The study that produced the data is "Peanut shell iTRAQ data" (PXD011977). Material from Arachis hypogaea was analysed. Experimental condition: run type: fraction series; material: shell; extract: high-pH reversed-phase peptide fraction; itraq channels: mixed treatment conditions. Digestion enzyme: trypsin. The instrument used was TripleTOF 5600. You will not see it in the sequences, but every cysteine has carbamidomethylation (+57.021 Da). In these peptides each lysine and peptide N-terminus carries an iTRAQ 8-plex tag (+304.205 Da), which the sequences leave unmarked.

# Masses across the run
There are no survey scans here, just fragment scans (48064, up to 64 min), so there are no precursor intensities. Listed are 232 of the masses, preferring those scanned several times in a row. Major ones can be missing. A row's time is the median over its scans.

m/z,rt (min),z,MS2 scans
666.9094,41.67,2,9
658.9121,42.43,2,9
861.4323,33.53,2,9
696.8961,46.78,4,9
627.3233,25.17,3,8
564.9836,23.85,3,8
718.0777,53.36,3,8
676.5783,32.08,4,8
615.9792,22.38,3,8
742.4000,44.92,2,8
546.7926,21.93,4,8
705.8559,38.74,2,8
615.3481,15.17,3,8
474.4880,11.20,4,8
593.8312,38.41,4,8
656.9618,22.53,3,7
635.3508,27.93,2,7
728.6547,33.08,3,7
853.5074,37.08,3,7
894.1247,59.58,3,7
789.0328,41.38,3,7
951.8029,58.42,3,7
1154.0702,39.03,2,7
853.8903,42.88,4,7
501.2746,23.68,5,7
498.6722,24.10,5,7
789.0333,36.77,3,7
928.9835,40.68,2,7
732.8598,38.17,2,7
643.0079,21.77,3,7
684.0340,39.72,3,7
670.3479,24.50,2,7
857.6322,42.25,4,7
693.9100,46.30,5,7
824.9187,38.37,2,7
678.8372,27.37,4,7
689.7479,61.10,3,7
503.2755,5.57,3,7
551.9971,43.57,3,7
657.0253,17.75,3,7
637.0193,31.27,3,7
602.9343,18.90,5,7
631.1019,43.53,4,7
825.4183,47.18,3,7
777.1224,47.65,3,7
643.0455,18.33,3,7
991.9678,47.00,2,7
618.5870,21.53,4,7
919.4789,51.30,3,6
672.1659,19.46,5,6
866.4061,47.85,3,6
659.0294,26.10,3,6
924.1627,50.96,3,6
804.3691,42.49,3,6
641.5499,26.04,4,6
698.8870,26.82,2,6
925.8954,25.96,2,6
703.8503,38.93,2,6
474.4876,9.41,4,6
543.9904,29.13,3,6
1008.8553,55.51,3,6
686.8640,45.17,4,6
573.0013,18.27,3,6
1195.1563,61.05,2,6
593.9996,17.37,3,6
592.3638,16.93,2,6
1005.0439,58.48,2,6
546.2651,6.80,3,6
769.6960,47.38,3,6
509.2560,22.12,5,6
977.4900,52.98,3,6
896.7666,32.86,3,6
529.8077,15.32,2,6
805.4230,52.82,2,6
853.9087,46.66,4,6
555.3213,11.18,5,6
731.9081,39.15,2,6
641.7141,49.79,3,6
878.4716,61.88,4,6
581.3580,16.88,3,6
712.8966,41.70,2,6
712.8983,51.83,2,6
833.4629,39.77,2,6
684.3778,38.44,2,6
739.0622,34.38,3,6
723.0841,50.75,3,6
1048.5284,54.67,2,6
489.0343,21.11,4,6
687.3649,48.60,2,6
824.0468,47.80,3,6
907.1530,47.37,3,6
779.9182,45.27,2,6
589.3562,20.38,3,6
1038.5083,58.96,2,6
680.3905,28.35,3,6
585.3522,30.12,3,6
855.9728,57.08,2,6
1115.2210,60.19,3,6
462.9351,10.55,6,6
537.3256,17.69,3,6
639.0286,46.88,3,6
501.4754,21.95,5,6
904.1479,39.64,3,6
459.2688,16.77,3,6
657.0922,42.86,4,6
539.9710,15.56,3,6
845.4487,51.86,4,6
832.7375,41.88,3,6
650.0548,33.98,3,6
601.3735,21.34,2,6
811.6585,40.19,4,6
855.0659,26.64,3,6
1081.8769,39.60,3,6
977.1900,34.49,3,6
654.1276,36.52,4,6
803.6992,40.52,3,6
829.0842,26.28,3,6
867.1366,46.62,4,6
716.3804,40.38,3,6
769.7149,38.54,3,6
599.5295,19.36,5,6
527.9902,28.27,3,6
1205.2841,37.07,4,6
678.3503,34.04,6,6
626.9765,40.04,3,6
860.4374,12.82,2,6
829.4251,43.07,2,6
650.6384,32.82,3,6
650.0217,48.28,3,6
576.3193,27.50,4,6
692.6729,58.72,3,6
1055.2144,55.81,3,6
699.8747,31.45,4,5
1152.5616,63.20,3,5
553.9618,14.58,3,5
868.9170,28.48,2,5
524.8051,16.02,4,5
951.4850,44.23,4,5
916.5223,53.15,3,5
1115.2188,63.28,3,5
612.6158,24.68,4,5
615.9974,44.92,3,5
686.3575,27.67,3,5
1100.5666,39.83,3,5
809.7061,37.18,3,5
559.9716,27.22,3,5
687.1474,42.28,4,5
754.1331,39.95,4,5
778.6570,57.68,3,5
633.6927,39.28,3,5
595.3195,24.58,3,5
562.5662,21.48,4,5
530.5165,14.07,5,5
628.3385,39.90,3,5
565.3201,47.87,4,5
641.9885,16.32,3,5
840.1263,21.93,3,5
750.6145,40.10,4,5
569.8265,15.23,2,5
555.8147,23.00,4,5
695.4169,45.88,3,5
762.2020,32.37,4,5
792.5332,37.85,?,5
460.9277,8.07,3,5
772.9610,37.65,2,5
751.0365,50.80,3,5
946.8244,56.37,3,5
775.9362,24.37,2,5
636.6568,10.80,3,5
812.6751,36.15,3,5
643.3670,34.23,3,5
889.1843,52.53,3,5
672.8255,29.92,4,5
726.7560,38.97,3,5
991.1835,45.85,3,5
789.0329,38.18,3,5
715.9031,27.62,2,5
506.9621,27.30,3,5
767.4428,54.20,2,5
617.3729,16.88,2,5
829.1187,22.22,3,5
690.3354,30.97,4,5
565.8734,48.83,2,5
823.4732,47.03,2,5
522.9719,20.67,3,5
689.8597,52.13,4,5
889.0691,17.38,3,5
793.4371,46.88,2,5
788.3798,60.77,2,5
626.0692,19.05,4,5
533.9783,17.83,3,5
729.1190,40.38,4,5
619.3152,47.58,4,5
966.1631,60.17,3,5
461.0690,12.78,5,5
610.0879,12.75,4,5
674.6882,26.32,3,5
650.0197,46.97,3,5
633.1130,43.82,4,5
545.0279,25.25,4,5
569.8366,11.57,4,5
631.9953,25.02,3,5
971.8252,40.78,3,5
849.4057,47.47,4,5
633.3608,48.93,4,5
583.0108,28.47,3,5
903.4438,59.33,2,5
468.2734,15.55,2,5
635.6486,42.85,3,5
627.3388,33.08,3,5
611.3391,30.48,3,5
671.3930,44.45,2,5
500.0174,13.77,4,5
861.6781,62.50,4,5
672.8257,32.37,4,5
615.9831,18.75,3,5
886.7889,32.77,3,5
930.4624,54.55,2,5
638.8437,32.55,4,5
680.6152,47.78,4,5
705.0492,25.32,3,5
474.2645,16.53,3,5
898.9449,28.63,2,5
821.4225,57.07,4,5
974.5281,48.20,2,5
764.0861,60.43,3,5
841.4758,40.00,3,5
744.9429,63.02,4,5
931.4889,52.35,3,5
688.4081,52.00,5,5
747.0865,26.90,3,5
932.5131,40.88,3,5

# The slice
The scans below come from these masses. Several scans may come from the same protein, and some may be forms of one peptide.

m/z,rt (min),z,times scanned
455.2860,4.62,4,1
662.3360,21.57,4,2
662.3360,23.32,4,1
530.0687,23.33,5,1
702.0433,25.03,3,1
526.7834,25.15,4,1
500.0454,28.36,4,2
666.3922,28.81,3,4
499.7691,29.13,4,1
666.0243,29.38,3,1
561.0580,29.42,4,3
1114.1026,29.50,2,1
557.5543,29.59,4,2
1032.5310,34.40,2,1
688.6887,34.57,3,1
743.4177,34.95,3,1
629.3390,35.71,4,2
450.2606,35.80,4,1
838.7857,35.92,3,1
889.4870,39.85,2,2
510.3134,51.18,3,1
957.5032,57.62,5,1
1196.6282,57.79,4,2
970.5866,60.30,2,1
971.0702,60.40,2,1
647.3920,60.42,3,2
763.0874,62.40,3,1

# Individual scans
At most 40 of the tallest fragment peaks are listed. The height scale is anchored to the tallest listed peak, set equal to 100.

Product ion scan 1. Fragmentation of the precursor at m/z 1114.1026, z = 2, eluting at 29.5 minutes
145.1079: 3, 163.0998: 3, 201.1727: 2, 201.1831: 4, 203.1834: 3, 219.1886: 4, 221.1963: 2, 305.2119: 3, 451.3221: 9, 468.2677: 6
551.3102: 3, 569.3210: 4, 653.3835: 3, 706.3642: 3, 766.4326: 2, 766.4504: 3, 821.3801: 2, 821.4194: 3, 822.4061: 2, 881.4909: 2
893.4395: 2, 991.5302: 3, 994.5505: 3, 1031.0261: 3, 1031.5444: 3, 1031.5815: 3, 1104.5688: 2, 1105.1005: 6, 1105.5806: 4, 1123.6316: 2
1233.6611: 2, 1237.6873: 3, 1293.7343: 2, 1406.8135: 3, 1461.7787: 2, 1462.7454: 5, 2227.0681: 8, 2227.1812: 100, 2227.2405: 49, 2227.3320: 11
Fragment annotation: y1+ +K 451.3221, y3+ +SD 653.3835, y4+ +L 766.4504, y5+ +D 881.4909, y7+ +EL 1123.6316, y9+ +GL 1293.7343, y10+ +L 1406.8135, b1+ +Y 468.2677, b2+ +T 569.3210, b4+ +HD 821.4194, b6+ +LG 991.5302, b8+ +LE 1233.6611, b10+ +LD 1461.7787, b2-H2O+ 551.3102, parent-H2O++ 1105.1005, parent-NH3++ 1105.5806, parent+ 2227.2405
Putative IDs:
  YTHDLGLELDLSDK - very high

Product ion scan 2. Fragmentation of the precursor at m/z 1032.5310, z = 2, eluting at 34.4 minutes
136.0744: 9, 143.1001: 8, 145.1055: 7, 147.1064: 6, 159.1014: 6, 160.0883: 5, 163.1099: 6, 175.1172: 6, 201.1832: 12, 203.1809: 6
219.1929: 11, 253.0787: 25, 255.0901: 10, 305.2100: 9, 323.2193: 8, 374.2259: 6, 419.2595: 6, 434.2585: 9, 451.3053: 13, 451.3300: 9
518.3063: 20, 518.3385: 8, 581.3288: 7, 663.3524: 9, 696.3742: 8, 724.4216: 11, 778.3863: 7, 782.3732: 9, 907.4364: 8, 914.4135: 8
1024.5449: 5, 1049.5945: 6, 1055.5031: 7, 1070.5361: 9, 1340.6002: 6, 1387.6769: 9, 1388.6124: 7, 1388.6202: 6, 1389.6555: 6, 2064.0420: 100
Fragment annotation: y3+ +SWK 724.4216, y6+ +PLD 1049.5945, b1+ +E 434.2585, b2+ +F 581.3288, b5+ +DSM 914.4135
Putative IDs:
  EFDSMTPLDSWK - high

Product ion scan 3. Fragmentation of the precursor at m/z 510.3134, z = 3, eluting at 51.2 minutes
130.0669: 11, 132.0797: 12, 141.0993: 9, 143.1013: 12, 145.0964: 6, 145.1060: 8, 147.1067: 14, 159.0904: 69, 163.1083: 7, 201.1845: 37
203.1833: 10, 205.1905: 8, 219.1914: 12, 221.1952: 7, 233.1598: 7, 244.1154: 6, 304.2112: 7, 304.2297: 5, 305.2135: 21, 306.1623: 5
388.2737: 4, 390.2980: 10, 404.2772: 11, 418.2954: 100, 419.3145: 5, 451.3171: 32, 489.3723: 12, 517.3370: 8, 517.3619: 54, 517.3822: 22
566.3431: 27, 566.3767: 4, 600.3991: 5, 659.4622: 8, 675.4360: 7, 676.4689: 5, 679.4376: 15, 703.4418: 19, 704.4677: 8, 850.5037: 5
Fragment annotation: y1+ +K 451.3171, y2+ +D 566.3431, b1+ +L 418.2954, b2+ +V 517.3619, b3+ +W 703.4418, b4+ +F 850.5037, a1+ 390.2980, a2+ 489.3723, imm(W) 159.0904, cleaved tag 305.2135
Putative IDs:
  LVWFLDK - high

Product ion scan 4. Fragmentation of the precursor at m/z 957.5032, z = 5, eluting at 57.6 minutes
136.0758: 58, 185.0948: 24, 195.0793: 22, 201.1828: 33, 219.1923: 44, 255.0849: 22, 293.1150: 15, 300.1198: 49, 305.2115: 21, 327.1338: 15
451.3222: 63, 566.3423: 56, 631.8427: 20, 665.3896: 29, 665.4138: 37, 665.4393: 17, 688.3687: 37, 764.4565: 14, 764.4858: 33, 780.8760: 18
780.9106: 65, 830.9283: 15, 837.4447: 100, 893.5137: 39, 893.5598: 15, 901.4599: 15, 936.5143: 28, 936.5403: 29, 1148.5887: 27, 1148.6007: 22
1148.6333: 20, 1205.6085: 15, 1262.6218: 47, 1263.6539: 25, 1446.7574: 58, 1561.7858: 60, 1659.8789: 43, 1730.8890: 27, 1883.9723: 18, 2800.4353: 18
Fragment annotation: y1+ +K 451.3222, y2+ +D 566.3423, y3+ +V 665.4138, y4+ +V 764.4858, y5+ +E 893.5137, b4+ 837.4447, b5+ +V 936.5143, b7+ +PD 1148.6007, b8+ +G 1205.6085, b9+ +G 1262.6218, b10++ +L 688.3687, b11+ +A 1446.7574, b12++ +N 780.9106, b13+ +V 1659.8789, b14+ +A 1730.8890, b24+ 2800.4353, internal PSD 300.1198, imm(Y) 136.0758, cleaved tag 305.2115
Putative IDs:
  FRNDVPDGGLANVAATVMNLHGFVAPSDYETTLIEVVDK - high

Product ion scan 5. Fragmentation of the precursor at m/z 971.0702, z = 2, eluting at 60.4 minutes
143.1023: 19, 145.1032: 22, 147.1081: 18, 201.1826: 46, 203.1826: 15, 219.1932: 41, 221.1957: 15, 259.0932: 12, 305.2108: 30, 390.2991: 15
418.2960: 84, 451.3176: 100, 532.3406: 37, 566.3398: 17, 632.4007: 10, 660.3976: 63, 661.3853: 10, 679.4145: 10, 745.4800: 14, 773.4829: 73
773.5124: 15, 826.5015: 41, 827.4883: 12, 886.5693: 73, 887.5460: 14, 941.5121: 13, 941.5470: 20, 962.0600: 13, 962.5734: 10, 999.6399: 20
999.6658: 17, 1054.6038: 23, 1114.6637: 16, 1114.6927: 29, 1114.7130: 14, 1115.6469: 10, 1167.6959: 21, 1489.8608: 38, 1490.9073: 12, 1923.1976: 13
Fragment annotation: y1+ +K 451.3176, y2+ +D 566.3398, y4+ +FL 826.5015, y5+ +D 941.5121, y6+ +I 1054.6038, y7+ +I 1167.6959, b1+ +I 418.2960, b2+ +N 532.3406, b3+ +Q 660.3976, b4+ +L 773.4829, b5+ +I 886.5693, b6+ +I 999.6399, b7+ +D 1114.6637, b10+ +FLD 1489.8608, a1+ 390.2991, a3+ 632.4007, parent-NH3++ 962.0600, cleaved tag 305.2108
Putative IDs:
  INQLIIDFLDK with an M+1 precursor - high

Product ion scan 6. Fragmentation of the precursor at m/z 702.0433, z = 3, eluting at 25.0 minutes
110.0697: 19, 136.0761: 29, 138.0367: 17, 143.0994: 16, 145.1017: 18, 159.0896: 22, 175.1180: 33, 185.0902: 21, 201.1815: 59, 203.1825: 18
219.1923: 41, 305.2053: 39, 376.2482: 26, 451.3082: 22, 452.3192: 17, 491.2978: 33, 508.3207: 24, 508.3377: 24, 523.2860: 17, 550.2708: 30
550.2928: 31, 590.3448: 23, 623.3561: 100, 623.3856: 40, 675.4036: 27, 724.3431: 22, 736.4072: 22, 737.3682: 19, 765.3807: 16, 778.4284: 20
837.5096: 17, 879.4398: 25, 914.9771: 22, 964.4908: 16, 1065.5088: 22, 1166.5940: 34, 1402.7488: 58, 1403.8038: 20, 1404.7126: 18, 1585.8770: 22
Fragment annotation: y2+ +GK 508.3377, y5+ +TLN[Deamidated] 837.5096, b1+ +W 491.2978, b4+ +VGM 778.4284, b8+ 1166.5940, imm(W) 159.0896
Putative IDs:
  WVGMTGETTTLN[Deamidated]GK - low

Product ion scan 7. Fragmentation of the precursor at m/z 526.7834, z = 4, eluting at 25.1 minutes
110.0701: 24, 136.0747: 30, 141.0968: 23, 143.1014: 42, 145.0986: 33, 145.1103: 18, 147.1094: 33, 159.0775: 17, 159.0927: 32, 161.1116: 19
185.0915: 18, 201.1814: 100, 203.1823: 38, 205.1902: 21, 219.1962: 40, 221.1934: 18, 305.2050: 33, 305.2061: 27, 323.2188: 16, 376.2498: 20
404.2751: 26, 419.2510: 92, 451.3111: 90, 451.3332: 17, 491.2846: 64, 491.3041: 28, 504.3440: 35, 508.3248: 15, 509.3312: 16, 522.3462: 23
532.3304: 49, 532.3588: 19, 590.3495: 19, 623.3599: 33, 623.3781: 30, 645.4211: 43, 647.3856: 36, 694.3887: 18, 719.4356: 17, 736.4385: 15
Fragment annotation: y1+ +K 451.3111, y2+ +G 508.3248, y3+ +N[Deamidated] 623.3599, y4+ +L 736.4385, y5++ +T 419.2510, b1+ +W 491.2846, b2+ +V 590.3495, b3+ +G 647.3856, y2-NH3+ 491.3041, imm(W) 159.0927, cleaved tag 305.2061
Putative IDs:
  WVGMTGETTTLN[Deamidated]GK - very high

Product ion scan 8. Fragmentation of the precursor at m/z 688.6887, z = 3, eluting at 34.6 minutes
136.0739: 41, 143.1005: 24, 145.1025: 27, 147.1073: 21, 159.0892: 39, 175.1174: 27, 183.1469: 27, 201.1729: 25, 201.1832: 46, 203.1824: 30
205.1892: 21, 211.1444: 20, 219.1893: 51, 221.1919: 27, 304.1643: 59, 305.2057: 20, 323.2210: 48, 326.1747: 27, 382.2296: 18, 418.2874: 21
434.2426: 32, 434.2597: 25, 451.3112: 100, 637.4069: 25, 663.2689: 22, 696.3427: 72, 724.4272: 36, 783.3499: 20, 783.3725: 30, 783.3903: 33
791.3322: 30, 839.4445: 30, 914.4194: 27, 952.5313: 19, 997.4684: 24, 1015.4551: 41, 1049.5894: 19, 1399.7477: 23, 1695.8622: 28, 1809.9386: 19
Same neutral mass as scan 2, in a different charge state and at about the same time. Shared peaks include scan 2's b1+, b5+, y3+ and y6+.
Fragment annotation: y1+ +K 451.3112, y2+ +W 637.4069, y3+ +S 724.4272, y4+ +D 839.4445, y5+ +L 952.5313, y6+ +P 1049.5894, b1+ +E 434.2597, b3+ +FD 696.3427, b4+ +S 783.3903, b5+ +M 914.4194, b6+ +T 1015.4551, b6-H2O+ 997.4684, imm(W) 159.0892
Putative IDs:
  EFDSMTPLDSWK - very high

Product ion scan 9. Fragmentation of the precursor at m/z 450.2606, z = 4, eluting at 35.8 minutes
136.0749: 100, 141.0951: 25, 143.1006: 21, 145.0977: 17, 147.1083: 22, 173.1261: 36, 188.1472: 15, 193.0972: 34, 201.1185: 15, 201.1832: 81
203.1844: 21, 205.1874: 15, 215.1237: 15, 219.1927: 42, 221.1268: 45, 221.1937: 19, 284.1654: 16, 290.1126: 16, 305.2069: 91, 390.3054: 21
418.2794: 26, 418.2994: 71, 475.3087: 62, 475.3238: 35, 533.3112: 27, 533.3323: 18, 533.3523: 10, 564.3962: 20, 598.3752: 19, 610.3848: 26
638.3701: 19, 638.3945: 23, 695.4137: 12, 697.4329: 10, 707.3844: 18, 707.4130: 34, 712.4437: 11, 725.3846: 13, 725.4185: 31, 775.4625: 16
Fragment annotation: y2+ +FK 598.3752, y3+ +N 712.4437, b1+ +L 418.2994, b2+ +G 475.3238, b3+ +Y 638.3701, b4+ +S 725.4185, y3-NH3+ 695.4137, b4-H2O+ 707.4130, a1+ 390.3054, a3+ 610.3848, imm(Y) 136.0749
Putative IDs:
  LGYSITFNFK - very high

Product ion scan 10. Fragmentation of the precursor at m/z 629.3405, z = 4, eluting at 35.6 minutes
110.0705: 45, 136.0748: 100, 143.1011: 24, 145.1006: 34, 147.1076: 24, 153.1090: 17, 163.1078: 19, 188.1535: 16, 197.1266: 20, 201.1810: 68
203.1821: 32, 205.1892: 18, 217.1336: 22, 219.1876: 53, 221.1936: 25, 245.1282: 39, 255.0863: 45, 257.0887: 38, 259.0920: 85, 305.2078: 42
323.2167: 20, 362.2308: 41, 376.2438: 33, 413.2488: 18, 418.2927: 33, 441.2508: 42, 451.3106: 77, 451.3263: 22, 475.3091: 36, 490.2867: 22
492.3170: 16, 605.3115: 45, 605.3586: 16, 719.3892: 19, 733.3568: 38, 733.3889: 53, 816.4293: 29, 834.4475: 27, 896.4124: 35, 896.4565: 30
Fragment annotation: y1+ +K 451.3106, b1+ +A 376.2438, b2+ +N 490.2867, b3+ +D 605.3115, b4+ +Q 733.3568, b5+ +Y 896.4124, y3-NH3+ 605.3586, y4-H2O+ 719.3892, imm(Y) 136.0748, cleaved tag 305.2078
Putative IDs:
  ANDQYLPPFVIVDDNGK with an M+1 precursor - moderate
  ANDQYLPPFVIVDDN[Deamidated]GK - very low

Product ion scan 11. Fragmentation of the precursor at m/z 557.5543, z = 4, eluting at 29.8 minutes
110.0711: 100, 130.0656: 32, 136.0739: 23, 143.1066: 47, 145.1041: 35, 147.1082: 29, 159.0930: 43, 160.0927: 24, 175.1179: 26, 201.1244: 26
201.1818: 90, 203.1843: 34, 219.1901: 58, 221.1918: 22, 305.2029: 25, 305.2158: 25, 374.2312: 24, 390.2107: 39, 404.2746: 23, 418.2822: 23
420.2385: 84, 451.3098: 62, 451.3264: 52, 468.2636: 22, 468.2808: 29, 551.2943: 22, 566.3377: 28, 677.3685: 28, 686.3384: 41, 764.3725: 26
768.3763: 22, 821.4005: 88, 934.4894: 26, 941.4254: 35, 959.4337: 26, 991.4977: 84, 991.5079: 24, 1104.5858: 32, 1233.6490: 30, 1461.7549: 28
The same neutral mass as scan 1, at another charge and at about the same time. The peaks in common include that scan's b4+, b6+, b8+, b10+ and y1+.
Fragment annotation: y1+ +K 451.3264, y2+ +D 566.3377, b1+ +Y 468.2808, b4+ +THD 821.4005, b5+ +L 934.4894, b6+ +G 991.5079, b7+ +L 1104.5858, b8+ +E 1233.6490, b10+ +LD 1461.7549, imm(H) 110.0711, imm(Y) 136.0739
Putative IDs:
  YTHDLGLELDLSDK - very high

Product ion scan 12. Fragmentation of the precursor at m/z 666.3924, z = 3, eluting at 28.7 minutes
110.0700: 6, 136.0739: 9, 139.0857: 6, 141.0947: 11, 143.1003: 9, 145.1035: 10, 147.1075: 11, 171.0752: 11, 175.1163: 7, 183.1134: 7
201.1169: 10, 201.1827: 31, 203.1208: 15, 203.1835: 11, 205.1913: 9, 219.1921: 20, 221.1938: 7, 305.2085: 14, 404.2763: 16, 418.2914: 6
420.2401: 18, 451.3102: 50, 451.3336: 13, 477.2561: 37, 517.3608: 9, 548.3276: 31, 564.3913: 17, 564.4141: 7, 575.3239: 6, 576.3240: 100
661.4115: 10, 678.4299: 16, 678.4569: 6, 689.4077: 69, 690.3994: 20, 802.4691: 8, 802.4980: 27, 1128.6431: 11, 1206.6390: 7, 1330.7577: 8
Fragment annotation: y1+ +K 451.3102, y2+ +I 564.3913, y3+ +N 678.4569, b1+ +D 420.2401, b2+ +G 477.2561, b3+ +V 576.3240, b4+ +I 689.4077, b5+ +L 802.4980, b9+ 1206.6390, y3-NH3+ 661.4115, a3+ 548.3276, cleaved tag 305.2085
Putative IDs:
  DGVILTSTDLNIK - very high

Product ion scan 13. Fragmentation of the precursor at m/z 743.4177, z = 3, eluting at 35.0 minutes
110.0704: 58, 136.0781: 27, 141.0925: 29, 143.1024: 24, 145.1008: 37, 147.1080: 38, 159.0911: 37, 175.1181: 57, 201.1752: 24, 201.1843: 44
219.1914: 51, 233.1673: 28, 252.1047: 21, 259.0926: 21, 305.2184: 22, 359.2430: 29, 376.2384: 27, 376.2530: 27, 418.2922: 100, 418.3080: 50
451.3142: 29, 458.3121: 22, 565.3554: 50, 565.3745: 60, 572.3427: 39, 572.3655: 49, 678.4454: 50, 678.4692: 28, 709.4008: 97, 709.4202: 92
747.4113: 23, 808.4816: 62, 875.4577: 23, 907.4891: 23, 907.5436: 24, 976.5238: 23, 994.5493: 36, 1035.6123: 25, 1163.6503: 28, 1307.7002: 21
Fragment annotation: y1+ +R 175.1181, y3+ +AL 359.2430, y4+ +V 458.3121, y5+ +N 572.3427, y6+ +H 709.4008, y7+ +V 808.4816, y9+ +NL 1035.6123, y11+ +GA 1163.6503, b1+ +L 418.2922, b2+ +F 565.3745, b3+ +L 678.4454, b7+ 994.5493, b11+ 1307.7002, b7-H2O+ 976.5238, imm(H) 110.0704
Putative IDs:
  LFLGGDSAGANLVHNVALR - very high

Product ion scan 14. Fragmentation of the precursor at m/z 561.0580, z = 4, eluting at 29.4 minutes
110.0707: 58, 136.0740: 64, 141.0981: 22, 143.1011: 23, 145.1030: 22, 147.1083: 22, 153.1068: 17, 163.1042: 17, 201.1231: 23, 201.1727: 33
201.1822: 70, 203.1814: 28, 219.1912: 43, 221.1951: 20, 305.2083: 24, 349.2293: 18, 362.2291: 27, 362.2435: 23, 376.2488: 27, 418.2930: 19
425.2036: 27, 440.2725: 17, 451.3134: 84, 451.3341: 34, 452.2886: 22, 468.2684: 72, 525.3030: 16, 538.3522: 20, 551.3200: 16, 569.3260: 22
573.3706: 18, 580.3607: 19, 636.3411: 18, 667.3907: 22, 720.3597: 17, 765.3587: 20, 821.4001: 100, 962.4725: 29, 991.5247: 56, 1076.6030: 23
Fragment annotation: y1+ +K 451.3134, y2+ +E 580.3607, y3+ +S 667.3907, b1+ +Y 468.2684, b2+ +T 569.3260, b4+ +HD 821.4001, b6+ +LG 991.5247, b2-H2O+ 551.3200, a1+ 440.2725, internal LS 201.1231, imm(H) 110.0707, imm(Y) 136.0740
Putative IDs:
  YTHDLGLELDLSEK - very high

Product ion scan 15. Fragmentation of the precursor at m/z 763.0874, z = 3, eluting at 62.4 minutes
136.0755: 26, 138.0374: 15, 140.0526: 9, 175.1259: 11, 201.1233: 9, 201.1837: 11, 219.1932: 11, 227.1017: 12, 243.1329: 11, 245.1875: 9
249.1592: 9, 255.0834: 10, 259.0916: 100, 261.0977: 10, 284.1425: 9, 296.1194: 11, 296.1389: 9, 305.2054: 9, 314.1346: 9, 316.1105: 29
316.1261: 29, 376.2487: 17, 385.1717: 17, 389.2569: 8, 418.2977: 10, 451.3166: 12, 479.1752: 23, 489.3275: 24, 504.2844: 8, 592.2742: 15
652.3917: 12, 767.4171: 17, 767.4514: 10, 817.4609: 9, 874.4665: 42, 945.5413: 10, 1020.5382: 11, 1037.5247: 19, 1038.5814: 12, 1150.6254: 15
Fragment annotation: y3+ +TLR 389.2569, y4+ +D 504.2844, y8+ 874.4665, y9+ +Y 1037.5247, y10+ +L 1150.6254, b1+ +A 376.2487, b2+ +I 489.3275, b3+ +Y 652.3917, b4+ +N[Deamidated] 767.4171, b7+ +LGT 1038.5814, imm(Y) 136.0755
Putative IDs:
  AIYN[Deamidated]LGTVLYGLAEDTLR - very high

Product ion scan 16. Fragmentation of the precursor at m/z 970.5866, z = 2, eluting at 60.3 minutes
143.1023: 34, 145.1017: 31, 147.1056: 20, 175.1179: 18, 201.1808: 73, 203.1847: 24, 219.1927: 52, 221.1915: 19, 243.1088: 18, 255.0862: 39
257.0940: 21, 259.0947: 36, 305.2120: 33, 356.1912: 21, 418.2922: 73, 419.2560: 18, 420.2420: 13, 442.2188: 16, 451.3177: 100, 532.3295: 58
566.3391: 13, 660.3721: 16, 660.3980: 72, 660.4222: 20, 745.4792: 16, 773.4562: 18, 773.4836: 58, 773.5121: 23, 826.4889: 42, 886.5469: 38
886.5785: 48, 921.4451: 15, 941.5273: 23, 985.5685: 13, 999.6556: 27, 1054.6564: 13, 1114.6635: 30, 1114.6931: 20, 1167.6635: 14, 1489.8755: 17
Fragment annotation: y1+ +K 451.3177, y2+ +D 566.3391, y4+ +FL 826.4889, y5+ +D 941.5273, b1+ +I 418.2922, b2+ +N 532.3295, b3+ +Q 660.3980, b4+ +L 773.4836, b5+ +I 886.5785, b6+ +I 999.6556, b7+ +D 1114.6635, b10+ +FLD 1489.8755, internal NQ 243.1088, internal NQL 356.1912, cleaved tag 305.2120
Putative IDs:
  INQLIIDFLDK - very high

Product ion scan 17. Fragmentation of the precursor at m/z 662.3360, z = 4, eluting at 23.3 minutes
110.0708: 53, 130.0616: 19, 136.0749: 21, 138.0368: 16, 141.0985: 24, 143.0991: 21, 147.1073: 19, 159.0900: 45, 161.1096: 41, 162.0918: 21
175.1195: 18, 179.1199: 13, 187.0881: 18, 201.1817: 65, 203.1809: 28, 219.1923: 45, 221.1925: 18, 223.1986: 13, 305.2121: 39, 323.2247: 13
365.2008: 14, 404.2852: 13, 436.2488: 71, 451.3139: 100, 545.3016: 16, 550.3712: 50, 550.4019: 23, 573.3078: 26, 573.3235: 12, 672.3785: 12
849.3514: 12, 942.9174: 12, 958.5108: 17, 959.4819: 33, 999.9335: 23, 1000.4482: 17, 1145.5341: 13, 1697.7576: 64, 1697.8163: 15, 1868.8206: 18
Fragment annotation: y1+ +K 451.3139, b1+ +M 436.2488, b2+ +H 573.3078, b3+ +V 672.3785, b11+ 1697.7576, imm(H) 110.0708, imm(Y) 136.0749, imm(W) 159.0900, cleaved tag 305.2121
Putative IDs:
  MHVTMDRYEN[Deamidated]DWNVVK - very low
  MHVTMDRYENDWN[Deamidated]VVK - very low
  MHVTMDRYENDWNVVK with an M+1 precursor - very low

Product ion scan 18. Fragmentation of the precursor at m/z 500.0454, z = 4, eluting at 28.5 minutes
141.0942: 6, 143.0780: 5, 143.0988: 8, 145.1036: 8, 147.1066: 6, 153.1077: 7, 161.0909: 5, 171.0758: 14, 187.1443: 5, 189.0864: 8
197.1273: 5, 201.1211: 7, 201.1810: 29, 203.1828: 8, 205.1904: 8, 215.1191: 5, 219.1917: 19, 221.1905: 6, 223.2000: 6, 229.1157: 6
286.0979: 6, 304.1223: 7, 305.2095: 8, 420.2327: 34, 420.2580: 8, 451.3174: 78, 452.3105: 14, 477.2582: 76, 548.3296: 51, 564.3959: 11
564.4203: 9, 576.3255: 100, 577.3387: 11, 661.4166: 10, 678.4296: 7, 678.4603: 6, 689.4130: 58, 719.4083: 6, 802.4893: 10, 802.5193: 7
Same neutral mass as scan 12, at another charge and at about the same time. Shared peaks include scan 12's b1+, b2+, b3+, b4+, b5+, y1+ and y2+.
Fragment annotation: y1+ +K 451.3174, y2+ +I 564.3959, y3+ +N 678.4296, b1+ +D 420.2327, b2+ +G 477.2582, b3+ +V 576.3255, b4+ +I 689.4130, b5+ +L 802.4893, y3-NH3+ 661.4166, a3+ 548.3296, internal TS-CO 161.0909, internal TS-H2O 171.0758, internal TS 189.0864, internal DL-CO 201.1211, internal DL 229.1157, cleaved tag 305.2095
Putative IDs:
  DGVILTSTDLNIK - very high

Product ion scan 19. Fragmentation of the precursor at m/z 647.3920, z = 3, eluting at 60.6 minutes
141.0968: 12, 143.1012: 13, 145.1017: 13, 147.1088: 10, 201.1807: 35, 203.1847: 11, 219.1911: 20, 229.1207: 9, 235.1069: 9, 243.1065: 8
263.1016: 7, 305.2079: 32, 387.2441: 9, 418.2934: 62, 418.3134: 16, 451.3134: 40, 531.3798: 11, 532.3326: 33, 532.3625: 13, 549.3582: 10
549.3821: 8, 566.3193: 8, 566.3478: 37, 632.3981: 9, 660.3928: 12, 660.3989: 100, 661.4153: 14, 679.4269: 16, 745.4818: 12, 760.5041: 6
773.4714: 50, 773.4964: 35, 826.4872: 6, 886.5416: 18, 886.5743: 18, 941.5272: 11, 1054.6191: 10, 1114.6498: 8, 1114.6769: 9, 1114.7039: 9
The same neutral mass as scan 16, at another charge and at about the same time. Shared peaks include that scan's b3+, b4+, b5+, b7+, y1+, y2+, y4+ and y5+.
Fragment annotation: y1+ +K 451.3134, y2+ +D 566.3478, y3+ +L 679.4269, y4+ +F 826.4872, y5+ +D 941.5272, y6+ +I 1054.6191, b1+ +I 418.2934, b2+ +N 532.3326, b3+ +Q 660.3989, b4+ +L 773.4714, b5+ +I 886.5743, b7+ +ID 1114.6769, y3-H2O+ 661.4153, a3+ 632.3981, a4+ 745.4818, internal DF-CO 235.1069, internal NQ 243.1065, internal DF 263.1016
Putative IDs:
  INQLIIDFLDK - very high

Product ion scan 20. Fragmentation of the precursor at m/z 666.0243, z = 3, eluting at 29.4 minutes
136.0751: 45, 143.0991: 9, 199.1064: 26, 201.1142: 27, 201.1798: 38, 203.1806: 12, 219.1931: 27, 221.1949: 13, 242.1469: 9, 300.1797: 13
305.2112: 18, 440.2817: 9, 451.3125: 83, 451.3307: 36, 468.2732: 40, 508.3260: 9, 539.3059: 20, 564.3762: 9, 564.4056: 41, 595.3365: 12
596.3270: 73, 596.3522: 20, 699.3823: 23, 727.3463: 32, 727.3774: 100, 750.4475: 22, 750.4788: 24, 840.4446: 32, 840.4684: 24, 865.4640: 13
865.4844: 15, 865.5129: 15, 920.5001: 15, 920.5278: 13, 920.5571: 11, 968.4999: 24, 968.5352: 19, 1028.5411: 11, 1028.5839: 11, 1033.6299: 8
Fragment annotation: y1+ +K 451.3125, y2+ +L 564.4056, y4+ +GE 750.4788, y5+ +D 865.4844, y6+ +Y 1028.5411, b1+ +Y 468.2732, b2+ +A 539.3059, b3+ +G 596.3270, b4+ +M 727.3774, b5+ +L 840.4684, b6+ +Q 968.5352, a1+ 440.2817, internal LQ 242.1469, imm(Y) 136.0751, cleaved tag 305.2112
Putative IDs:
  YAGMLQYDGELK - very high

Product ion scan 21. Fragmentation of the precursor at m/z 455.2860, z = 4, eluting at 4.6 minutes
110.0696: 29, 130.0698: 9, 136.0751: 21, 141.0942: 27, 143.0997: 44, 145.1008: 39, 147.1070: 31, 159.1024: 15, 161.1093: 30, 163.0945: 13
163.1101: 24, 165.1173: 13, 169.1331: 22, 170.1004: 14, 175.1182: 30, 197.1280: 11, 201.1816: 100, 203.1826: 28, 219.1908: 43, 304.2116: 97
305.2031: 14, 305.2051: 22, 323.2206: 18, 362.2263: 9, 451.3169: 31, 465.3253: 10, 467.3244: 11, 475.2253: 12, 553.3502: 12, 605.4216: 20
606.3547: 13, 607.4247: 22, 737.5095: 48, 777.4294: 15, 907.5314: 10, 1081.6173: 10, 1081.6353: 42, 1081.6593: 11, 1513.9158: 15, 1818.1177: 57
Fragment annotation: y1+ +R 175.1182, y2+ +K 607.4247, y2++ 304.2116, y6+ 1081.6353, b1+ +K 737.5095, b3++ +PV 467.3244, b5++ +YD 606.3547, parent+ 1818.1177, imm(Y) 136.0751
Putative IDs:
  KPVYDKR - high

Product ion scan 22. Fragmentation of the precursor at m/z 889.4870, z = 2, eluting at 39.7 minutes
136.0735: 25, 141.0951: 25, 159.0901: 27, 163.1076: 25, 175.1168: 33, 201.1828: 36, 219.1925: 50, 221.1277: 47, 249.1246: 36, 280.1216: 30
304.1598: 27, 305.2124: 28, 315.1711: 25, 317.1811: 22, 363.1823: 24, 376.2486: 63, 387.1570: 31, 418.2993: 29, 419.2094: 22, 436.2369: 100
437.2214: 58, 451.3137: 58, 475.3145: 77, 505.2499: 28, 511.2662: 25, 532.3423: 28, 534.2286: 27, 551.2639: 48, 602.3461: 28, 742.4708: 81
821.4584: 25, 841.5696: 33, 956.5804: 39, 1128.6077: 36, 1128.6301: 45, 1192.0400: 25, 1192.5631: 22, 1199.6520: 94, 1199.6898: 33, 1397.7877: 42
Fragment annotation: b1+ +A 376.2486, b2+ +V 475.3145, b3+ +G 532.3423, b5+ +PI 742.4708, b7+ +VD 956.5804, b9+ +GD 1128.6301, b10+ +A 1199.6520, b12+ +VV 1397.7877, cleaved tag 305.2124
Putative IDs:
  AVGPIVDGDAVVTFN - very high

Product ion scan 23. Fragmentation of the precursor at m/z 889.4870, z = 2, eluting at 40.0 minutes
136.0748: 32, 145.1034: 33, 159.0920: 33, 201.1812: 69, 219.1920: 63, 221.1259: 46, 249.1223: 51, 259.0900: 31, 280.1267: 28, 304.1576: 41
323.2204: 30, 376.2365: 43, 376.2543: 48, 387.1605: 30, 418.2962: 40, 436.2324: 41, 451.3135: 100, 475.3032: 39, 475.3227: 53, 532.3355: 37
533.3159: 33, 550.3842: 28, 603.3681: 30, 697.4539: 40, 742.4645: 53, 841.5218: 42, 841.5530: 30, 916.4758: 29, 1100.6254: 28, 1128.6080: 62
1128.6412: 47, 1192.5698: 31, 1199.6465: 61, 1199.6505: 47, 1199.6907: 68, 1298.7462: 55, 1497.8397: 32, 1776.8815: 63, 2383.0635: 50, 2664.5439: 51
Same precursor as scan 22 and at about the same time. Recurring here: that scan's b1+, b2+, b3+, b5+, b9+ and b10+.
Fragment annotation: y2+ +FN 280.1267, b1+ +A 376.2543, b2+ +V 475.3227, b3+ +G 532.3355, b5+ +PI 742.4645, b6+ +V 841.5530, b9+ +DGD 1128.6080, b10+ +A 1199.6505, b11+ +V 1298.7462, a9+ 1100.6254
Putative IDs:
  AVGPIVDGDAVVTFN - very high

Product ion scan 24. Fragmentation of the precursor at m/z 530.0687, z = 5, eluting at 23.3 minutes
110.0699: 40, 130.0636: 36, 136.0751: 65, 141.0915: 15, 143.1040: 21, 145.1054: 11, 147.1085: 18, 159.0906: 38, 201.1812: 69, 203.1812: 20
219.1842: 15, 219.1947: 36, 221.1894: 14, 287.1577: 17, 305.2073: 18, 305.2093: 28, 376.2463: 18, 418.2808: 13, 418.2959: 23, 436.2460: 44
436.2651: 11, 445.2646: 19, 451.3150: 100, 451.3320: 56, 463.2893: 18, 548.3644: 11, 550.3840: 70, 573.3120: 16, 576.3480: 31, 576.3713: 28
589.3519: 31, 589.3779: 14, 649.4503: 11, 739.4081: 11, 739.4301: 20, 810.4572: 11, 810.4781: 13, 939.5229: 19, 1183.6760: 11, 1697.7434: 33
Fragment annotation: y1+ +K 451.3150, y2+ +V 550.3840, y3+ +V 649.4503, b1+ +M 436.2460, b2+ +H 573.3120, b2++ 287.1577, b11+ 1697.7434, imm(H) 110.0699, imm(Y) 136.0751, imm(W) 159.0906, cleaved tag 305.2093
Putative IDs:
  MHVTMDRYEN[Deamidated]DWNVVK - low
  MHVTMDRYENDWN[Deamidated]VVK - very low

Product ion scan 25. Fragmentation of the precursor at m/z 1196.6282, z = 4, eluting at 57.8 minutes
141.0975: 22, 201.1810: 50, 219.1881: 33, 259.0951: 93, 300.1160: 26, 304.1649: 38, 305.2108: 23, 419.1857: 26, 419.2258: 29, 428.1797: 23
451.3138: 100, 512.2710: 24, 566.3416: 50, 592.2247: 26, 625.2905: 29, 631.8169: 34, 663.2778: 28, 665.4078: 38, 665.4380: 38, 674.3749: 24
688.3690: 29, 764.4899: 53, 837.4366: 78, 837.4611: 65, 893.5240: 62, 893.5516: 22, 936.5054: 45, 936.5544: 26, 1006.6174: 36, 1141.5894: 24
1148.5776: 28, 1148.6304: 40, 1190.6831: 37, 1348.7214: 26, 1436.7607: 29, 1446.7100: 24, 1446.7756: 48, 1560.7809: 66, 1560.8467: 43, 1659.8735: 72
Same neutral mass as scan 4, in a different charge state and at about the same time. The peaks in common include scan 4's b10++, b11+, b13+, y1+, y2+, y3+, y4+ and y5+.
Fragment annotation: y1+ +K 451.3138, y2+ +D 566.3416, y3+ +V 665.4078, y4+ +V 764.4899, y5+ +E 893.5240, y6+ +I 1006.6174, b4+ 837.4611, b4++ 419.2258, b5+ +V 936.5054, b7+ +PD 1148.5776, b9++ +GG 631.8169, b10++ +L 688.3690, b11+ +A 1446.7756, b12+ +N 1560.7809, b13+ +V 1659.8735, internal PSD 300.1160, internal GFV 304.1649, internal PSDYE 592.2247, cleaved tag 305.2108
Putative IDs:
  FRNDVPDGGLANVAATVMNLHGFVAPSDYETTLIEVVDK - high

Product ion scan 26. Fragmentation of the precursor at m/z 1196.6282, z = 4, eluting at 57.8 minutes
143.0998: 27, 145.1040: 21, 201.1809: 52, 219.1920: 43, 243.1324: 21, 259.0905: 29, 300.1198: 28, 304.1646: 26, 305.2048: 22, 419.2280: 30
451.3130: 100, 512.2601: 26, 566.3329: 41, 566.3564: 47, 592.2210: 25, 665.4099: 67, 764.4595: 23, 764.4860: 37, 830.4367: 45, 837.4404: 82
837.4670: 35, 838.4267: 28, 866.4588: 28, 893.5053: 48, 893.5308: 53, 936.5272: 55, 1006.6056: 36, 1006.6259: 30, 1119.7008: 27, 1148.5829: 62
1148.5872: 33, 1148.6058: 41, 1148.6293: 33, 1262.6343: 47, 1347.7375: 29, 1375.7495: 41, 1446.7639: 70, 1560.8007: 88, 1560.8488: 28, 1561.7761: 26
Same precursor as scan 25 and at about the same time. Recurring here: that scan's b4++, b11+, b12+, y1+, y3+, y4+, y5+ and y6+.
Fragment annotation: y1+ +K 451.3130, y2+ +D 566.3564, y3+ +V 665.4099, y4+ +V 764.4860, y5+ +E 893.5308, y6+ +I 1006.6056, y7+ +L 1119.7008, b4+ 837.4404, b4++ 419.2280, b5+ +V 936.5272, b7+ +PD 1148.6058, b9+ +GG 1262.6343, b10+ +L 1375.7495, b11+ +A 1446.7639, b12+ +N 1560.8007, b13++ +V 830.4367, a10+ 1347.7375, internal IE 243.1324, internal PSD 300.1198, internal GFV 304.1646, internal PSDYE 592.2210
Putative IDs:
  FRNDVPDGGLANVAATVMNLHGFVAPSDYETTLIEVVDK - high

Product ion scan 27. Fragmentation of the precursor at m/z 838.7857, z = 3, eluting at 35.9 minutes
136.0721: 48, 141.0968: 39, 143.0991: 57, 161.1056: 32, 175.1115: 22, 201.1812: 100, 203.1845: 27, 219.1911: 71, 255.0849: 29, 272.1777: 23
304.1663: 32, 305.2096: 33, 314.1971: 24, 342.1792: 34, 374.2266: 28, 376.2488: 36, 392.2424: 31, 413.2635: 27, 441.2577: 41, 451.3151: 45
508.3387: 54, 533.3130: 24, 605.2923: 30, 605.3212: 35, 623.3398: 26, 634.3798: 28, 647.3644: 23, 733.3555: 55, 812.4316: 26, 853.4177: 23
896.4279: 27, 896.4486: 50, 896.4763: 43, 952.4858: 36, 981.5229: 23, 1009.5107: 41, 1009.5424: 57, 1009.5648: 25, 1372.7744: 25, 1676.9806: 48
Fragment annotation: y1+ +K 451.3151, y2+ +G 508.3387, y5+ +DDN[Deamidated] 853.4177, y6+ +V 952.4858, b1+ +A 376.2488, b3+ +ND 605.3212, b5+ +QY 896.4486, b6+ +L 1009.5107, a6+ 981.5229, internal PPF 342.1792, cleaved tag 305.2096
Putative IDs:
  ANDQYLPPFVIVDDN[Deamidated]GK - high

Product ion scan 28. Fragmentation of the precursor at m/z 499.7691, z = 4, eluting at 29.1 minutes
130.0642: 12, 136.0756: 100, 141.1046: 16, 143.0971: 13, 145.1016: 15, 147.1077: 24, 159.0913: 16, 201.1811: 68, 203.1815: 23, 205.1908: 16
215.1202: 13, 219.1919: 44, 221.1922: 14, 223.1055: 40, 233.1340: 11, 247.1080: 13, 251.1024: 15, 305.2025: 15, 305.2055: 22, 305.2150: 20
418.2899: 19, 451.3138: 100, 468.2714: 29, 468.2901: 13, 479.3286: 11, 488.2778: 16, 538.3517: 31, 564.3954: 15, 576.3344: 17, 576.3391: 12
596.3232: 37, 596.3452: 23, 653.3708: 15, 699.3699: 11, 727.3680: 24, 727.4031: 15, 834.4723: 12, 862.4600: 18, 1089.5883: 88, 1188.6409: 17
Same neutral mass as scan 20, in a different charge state and at about the same time. Recurring here: scan 20's b1+, b3+, b4+, y1+ and y2+.
Fragment annotation: y1+ +K 451.3138, y2+ +L 564.3954, b1+ +Y 468.2714, b3+ +AG 596.3232, b4+ +M 727.3680, a4+ 699.3699, imm(Y) 136.0756
Putative IDs:
  YAGMLQYDGELK - high

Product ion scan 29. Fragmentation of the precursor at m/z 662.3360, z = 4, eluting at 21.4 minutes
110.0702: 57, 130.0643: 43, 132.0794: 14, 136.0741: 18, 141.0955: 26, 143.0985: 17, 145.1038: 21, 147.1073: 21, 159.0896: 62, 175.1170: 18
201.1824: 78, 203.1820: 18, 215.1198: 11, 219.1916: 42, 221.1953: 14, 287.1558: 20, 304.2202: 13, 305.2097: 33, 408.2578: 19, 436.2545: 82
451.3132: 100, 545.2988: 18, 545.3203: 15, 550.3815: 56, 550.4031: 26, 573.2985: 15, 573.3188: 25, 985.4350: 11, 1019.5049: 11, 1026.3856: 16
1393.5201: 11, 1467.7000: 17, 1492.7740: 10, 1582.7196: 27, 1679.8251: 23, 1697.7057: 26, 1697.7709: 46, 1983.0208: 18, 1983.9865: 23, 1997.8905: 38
Fragment annotation: y1+ +K 451.3132, y2+ +V 550.3815, b1+ +M 436.2545, b2+ +H 573.3188, b2++ 287.1558, b6+ 1019.5049, b9+ +RYE 1467.7000, b10+ +N[Deamidated] 1582.7196, b11+ +D 1697.7709, b13+ +WN 1997.8905, a1+ 408.2578, a2+ 545.3203, imm(H) 110.0702, imm(Y) 136.0741, imm(W) 159.0896
Putative IDs:
  MHVTMDRYEN[Deamidated]DWNVVK - moderate
  MHVTMDRYENDWN[Deamidated]VVK - very low
  MHVTMDRYENDWNVVK with an M+1 precursor - very low

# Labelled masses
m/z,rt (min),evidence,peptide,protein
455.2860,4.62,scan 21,KPVYDKR,NAP1-related protein (A0A444ZQ09)
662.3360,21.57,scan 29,MHVTMDRYEN[Deamidated]DWNVVK (modification uncertain),"2,3-bisphosphoglycerate-independent phosphoglycerate mutase (A0A445DE35)"
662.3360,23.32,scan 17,MHVTMDRYEN[Deamidated]DWNVVK (only a guess),"2,3-bisphosphoglycerate-independent phosphoglycerate mutase (A0A445DE35), if the peptide is right"
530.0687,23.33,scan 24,MHVTMDRYEN[Deamidated]DWNVVK (uncertain),"2,3-bisphosphoglycerate-independent phosphoglycerate mutase (A0A445DE35), if the peptide is right"
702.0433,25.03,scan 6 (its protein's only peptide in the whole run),WVGMTGETTTLN[Deamidated]GK (uncertain),"histidinol-phosphatase (A0A445CE02), if the peptide is right (rests on one peptide)"
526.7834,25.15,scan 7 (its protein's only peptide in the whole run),WVGMTGETTTLN[Deamidated]GK,histidinol-phosphatase (A0A445CE02) (rests on one peptide)
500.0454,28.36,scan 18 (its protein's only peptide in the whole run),DGVILTSTDLNIK,Uncharacterized protein (A0A445D4A2) (rests on one peptide)
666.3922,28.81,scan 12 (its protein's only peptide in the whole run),DGVILTSTDLNIK,Uncharacterized protein (A0A445D4A2) (rests on one peptide)
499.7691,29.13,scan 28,YAGMLQYDGELK,"2,3-bisphosphoglycerate-independent phosphoglycerate mutase (A0A445DE35)"
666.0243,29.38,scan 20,YAGMLQYDGELK,"2,3-bisphosphoglycerate-independent phosphoglycerate mutase (A0A445DE35)"
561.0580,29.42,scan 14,YTHDLGLELDLSEK,Glutaredoxin-dependent peroxiredoxin (Q06H32)
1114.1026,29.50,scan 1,YTHDLGLELDLSDK,a variant or close relative of Glutaredoxin-dependent peroxiredoxin (Q06H32)
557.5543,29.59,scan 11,YTHDLGLELDLSDK,a variant or close relative of Glutaredoxin-dependent peroxiredoxin (Q06H32)
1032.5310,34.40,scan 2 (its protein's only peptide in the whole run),EFDSMTPLDSWK,Alpha-soluble NSF attachment protein (A0A445B8H1) (rests on one peptide)
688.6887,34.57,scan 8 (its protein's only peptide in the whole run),EFDSMTPLDSWK,Alpha-soluble NSF attachment protein (A0A445B8H1) (rests on one peptide)
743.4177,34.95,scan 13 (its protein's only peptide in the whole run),LFLGGDSAGANLVHNVALR,Alpha/beta hydrolase fold-3 domain-containing protein (A0A445D7C7) (rests on one peptide)
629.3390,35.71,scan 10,ANDQYLPPFVIVDDNGK with an M+1 precursor (uncertain),"2,3-bisphosphoglycerate-independent phosphoglycerate mutase (A0A445DE35), if the peptide is right"
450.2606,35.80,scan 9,LGYSITFNFK,NAP1-related protein (A0A444ZQ09)
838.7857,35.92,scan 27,ANDQYLPPFVIVDDN[Deamidated]GK,"2,3-bisphosphoglycerate-independent phosphoglycerate mutase (A0A445DE35)"
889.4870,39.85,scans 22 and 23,AVGPIVDGDAVVTFN,"2,3-bisphosphoglycerate-independent phosphoglycerate mutase (A0A445DE35)"
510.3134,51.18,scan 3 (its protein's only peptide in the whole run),LVWFLDK,Probable 6-phosphogluconolactonase (A0A444Z4E0) (rests on one peptide)
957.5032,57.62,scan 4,FRNDVPDGGLANVAATVMNLHGFVAPSDYETTLIEVVDK,"2,3-bisphosphoglycerate-independent phosphoglycerate mutase (A0A445DE35)"
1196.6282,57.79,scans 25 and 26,FRNDVPDGGLANVAATVMNLHGFVAPSDYETTLIEVVDK,"2,3-bisphosphoglycerate-independent phosphoglycerate mutase (A0A445DE35)"
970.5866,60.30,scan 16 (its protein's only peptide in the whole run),INQLIIDFLDK,AB hydrolase-1 domain-containing protein (A0A445A5E1) (rests on one peptide)
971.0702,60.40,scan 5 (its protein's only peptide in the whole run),INQLIIDFLDK with an M+1 precursor,AB hydrolase-1 domain-containing protein (A0A445A5E1) (rests on one peptide)
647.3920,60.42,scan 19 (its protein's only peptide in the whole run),INQLIIDFLDK,AB hydrolase-1 domain-containing protein (A0A445A5E1) (rests on one peptide)
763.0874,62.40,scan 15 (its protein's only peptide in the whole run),AIYN[Deamidated]LGTVLYGLAEDTLR,SWIM-type domain-containing protein (A0A444XP13) (rests on one peptide)

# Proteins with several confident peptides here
- Scans 1, 11 and 14: 2 peptides of Glutaredoxin-dependent peroxiredoxin (Ahy_B05g074802, Q06H32) or of its close relatives.
- Scans 4, 20, 22, 23, 25, 26, 27, 28 and 29: 5 peptides of 2,3-bisphosphoglycerate-independent phosphoglycerate mutase (Ahy_A04g018609, A0A445DE35). These scans cover residues 208-223, 254-285, 316-327 and 522-560 of its 560 residues. Scans 10, 17 and 24 may belong here too.
- Scans 9 and 21: 2 peptides of NAP1-related protein (Ahy_B04g073274, A0A444ZQ09). These scans cover residues 62-68 and 117-126 of its 255 residues.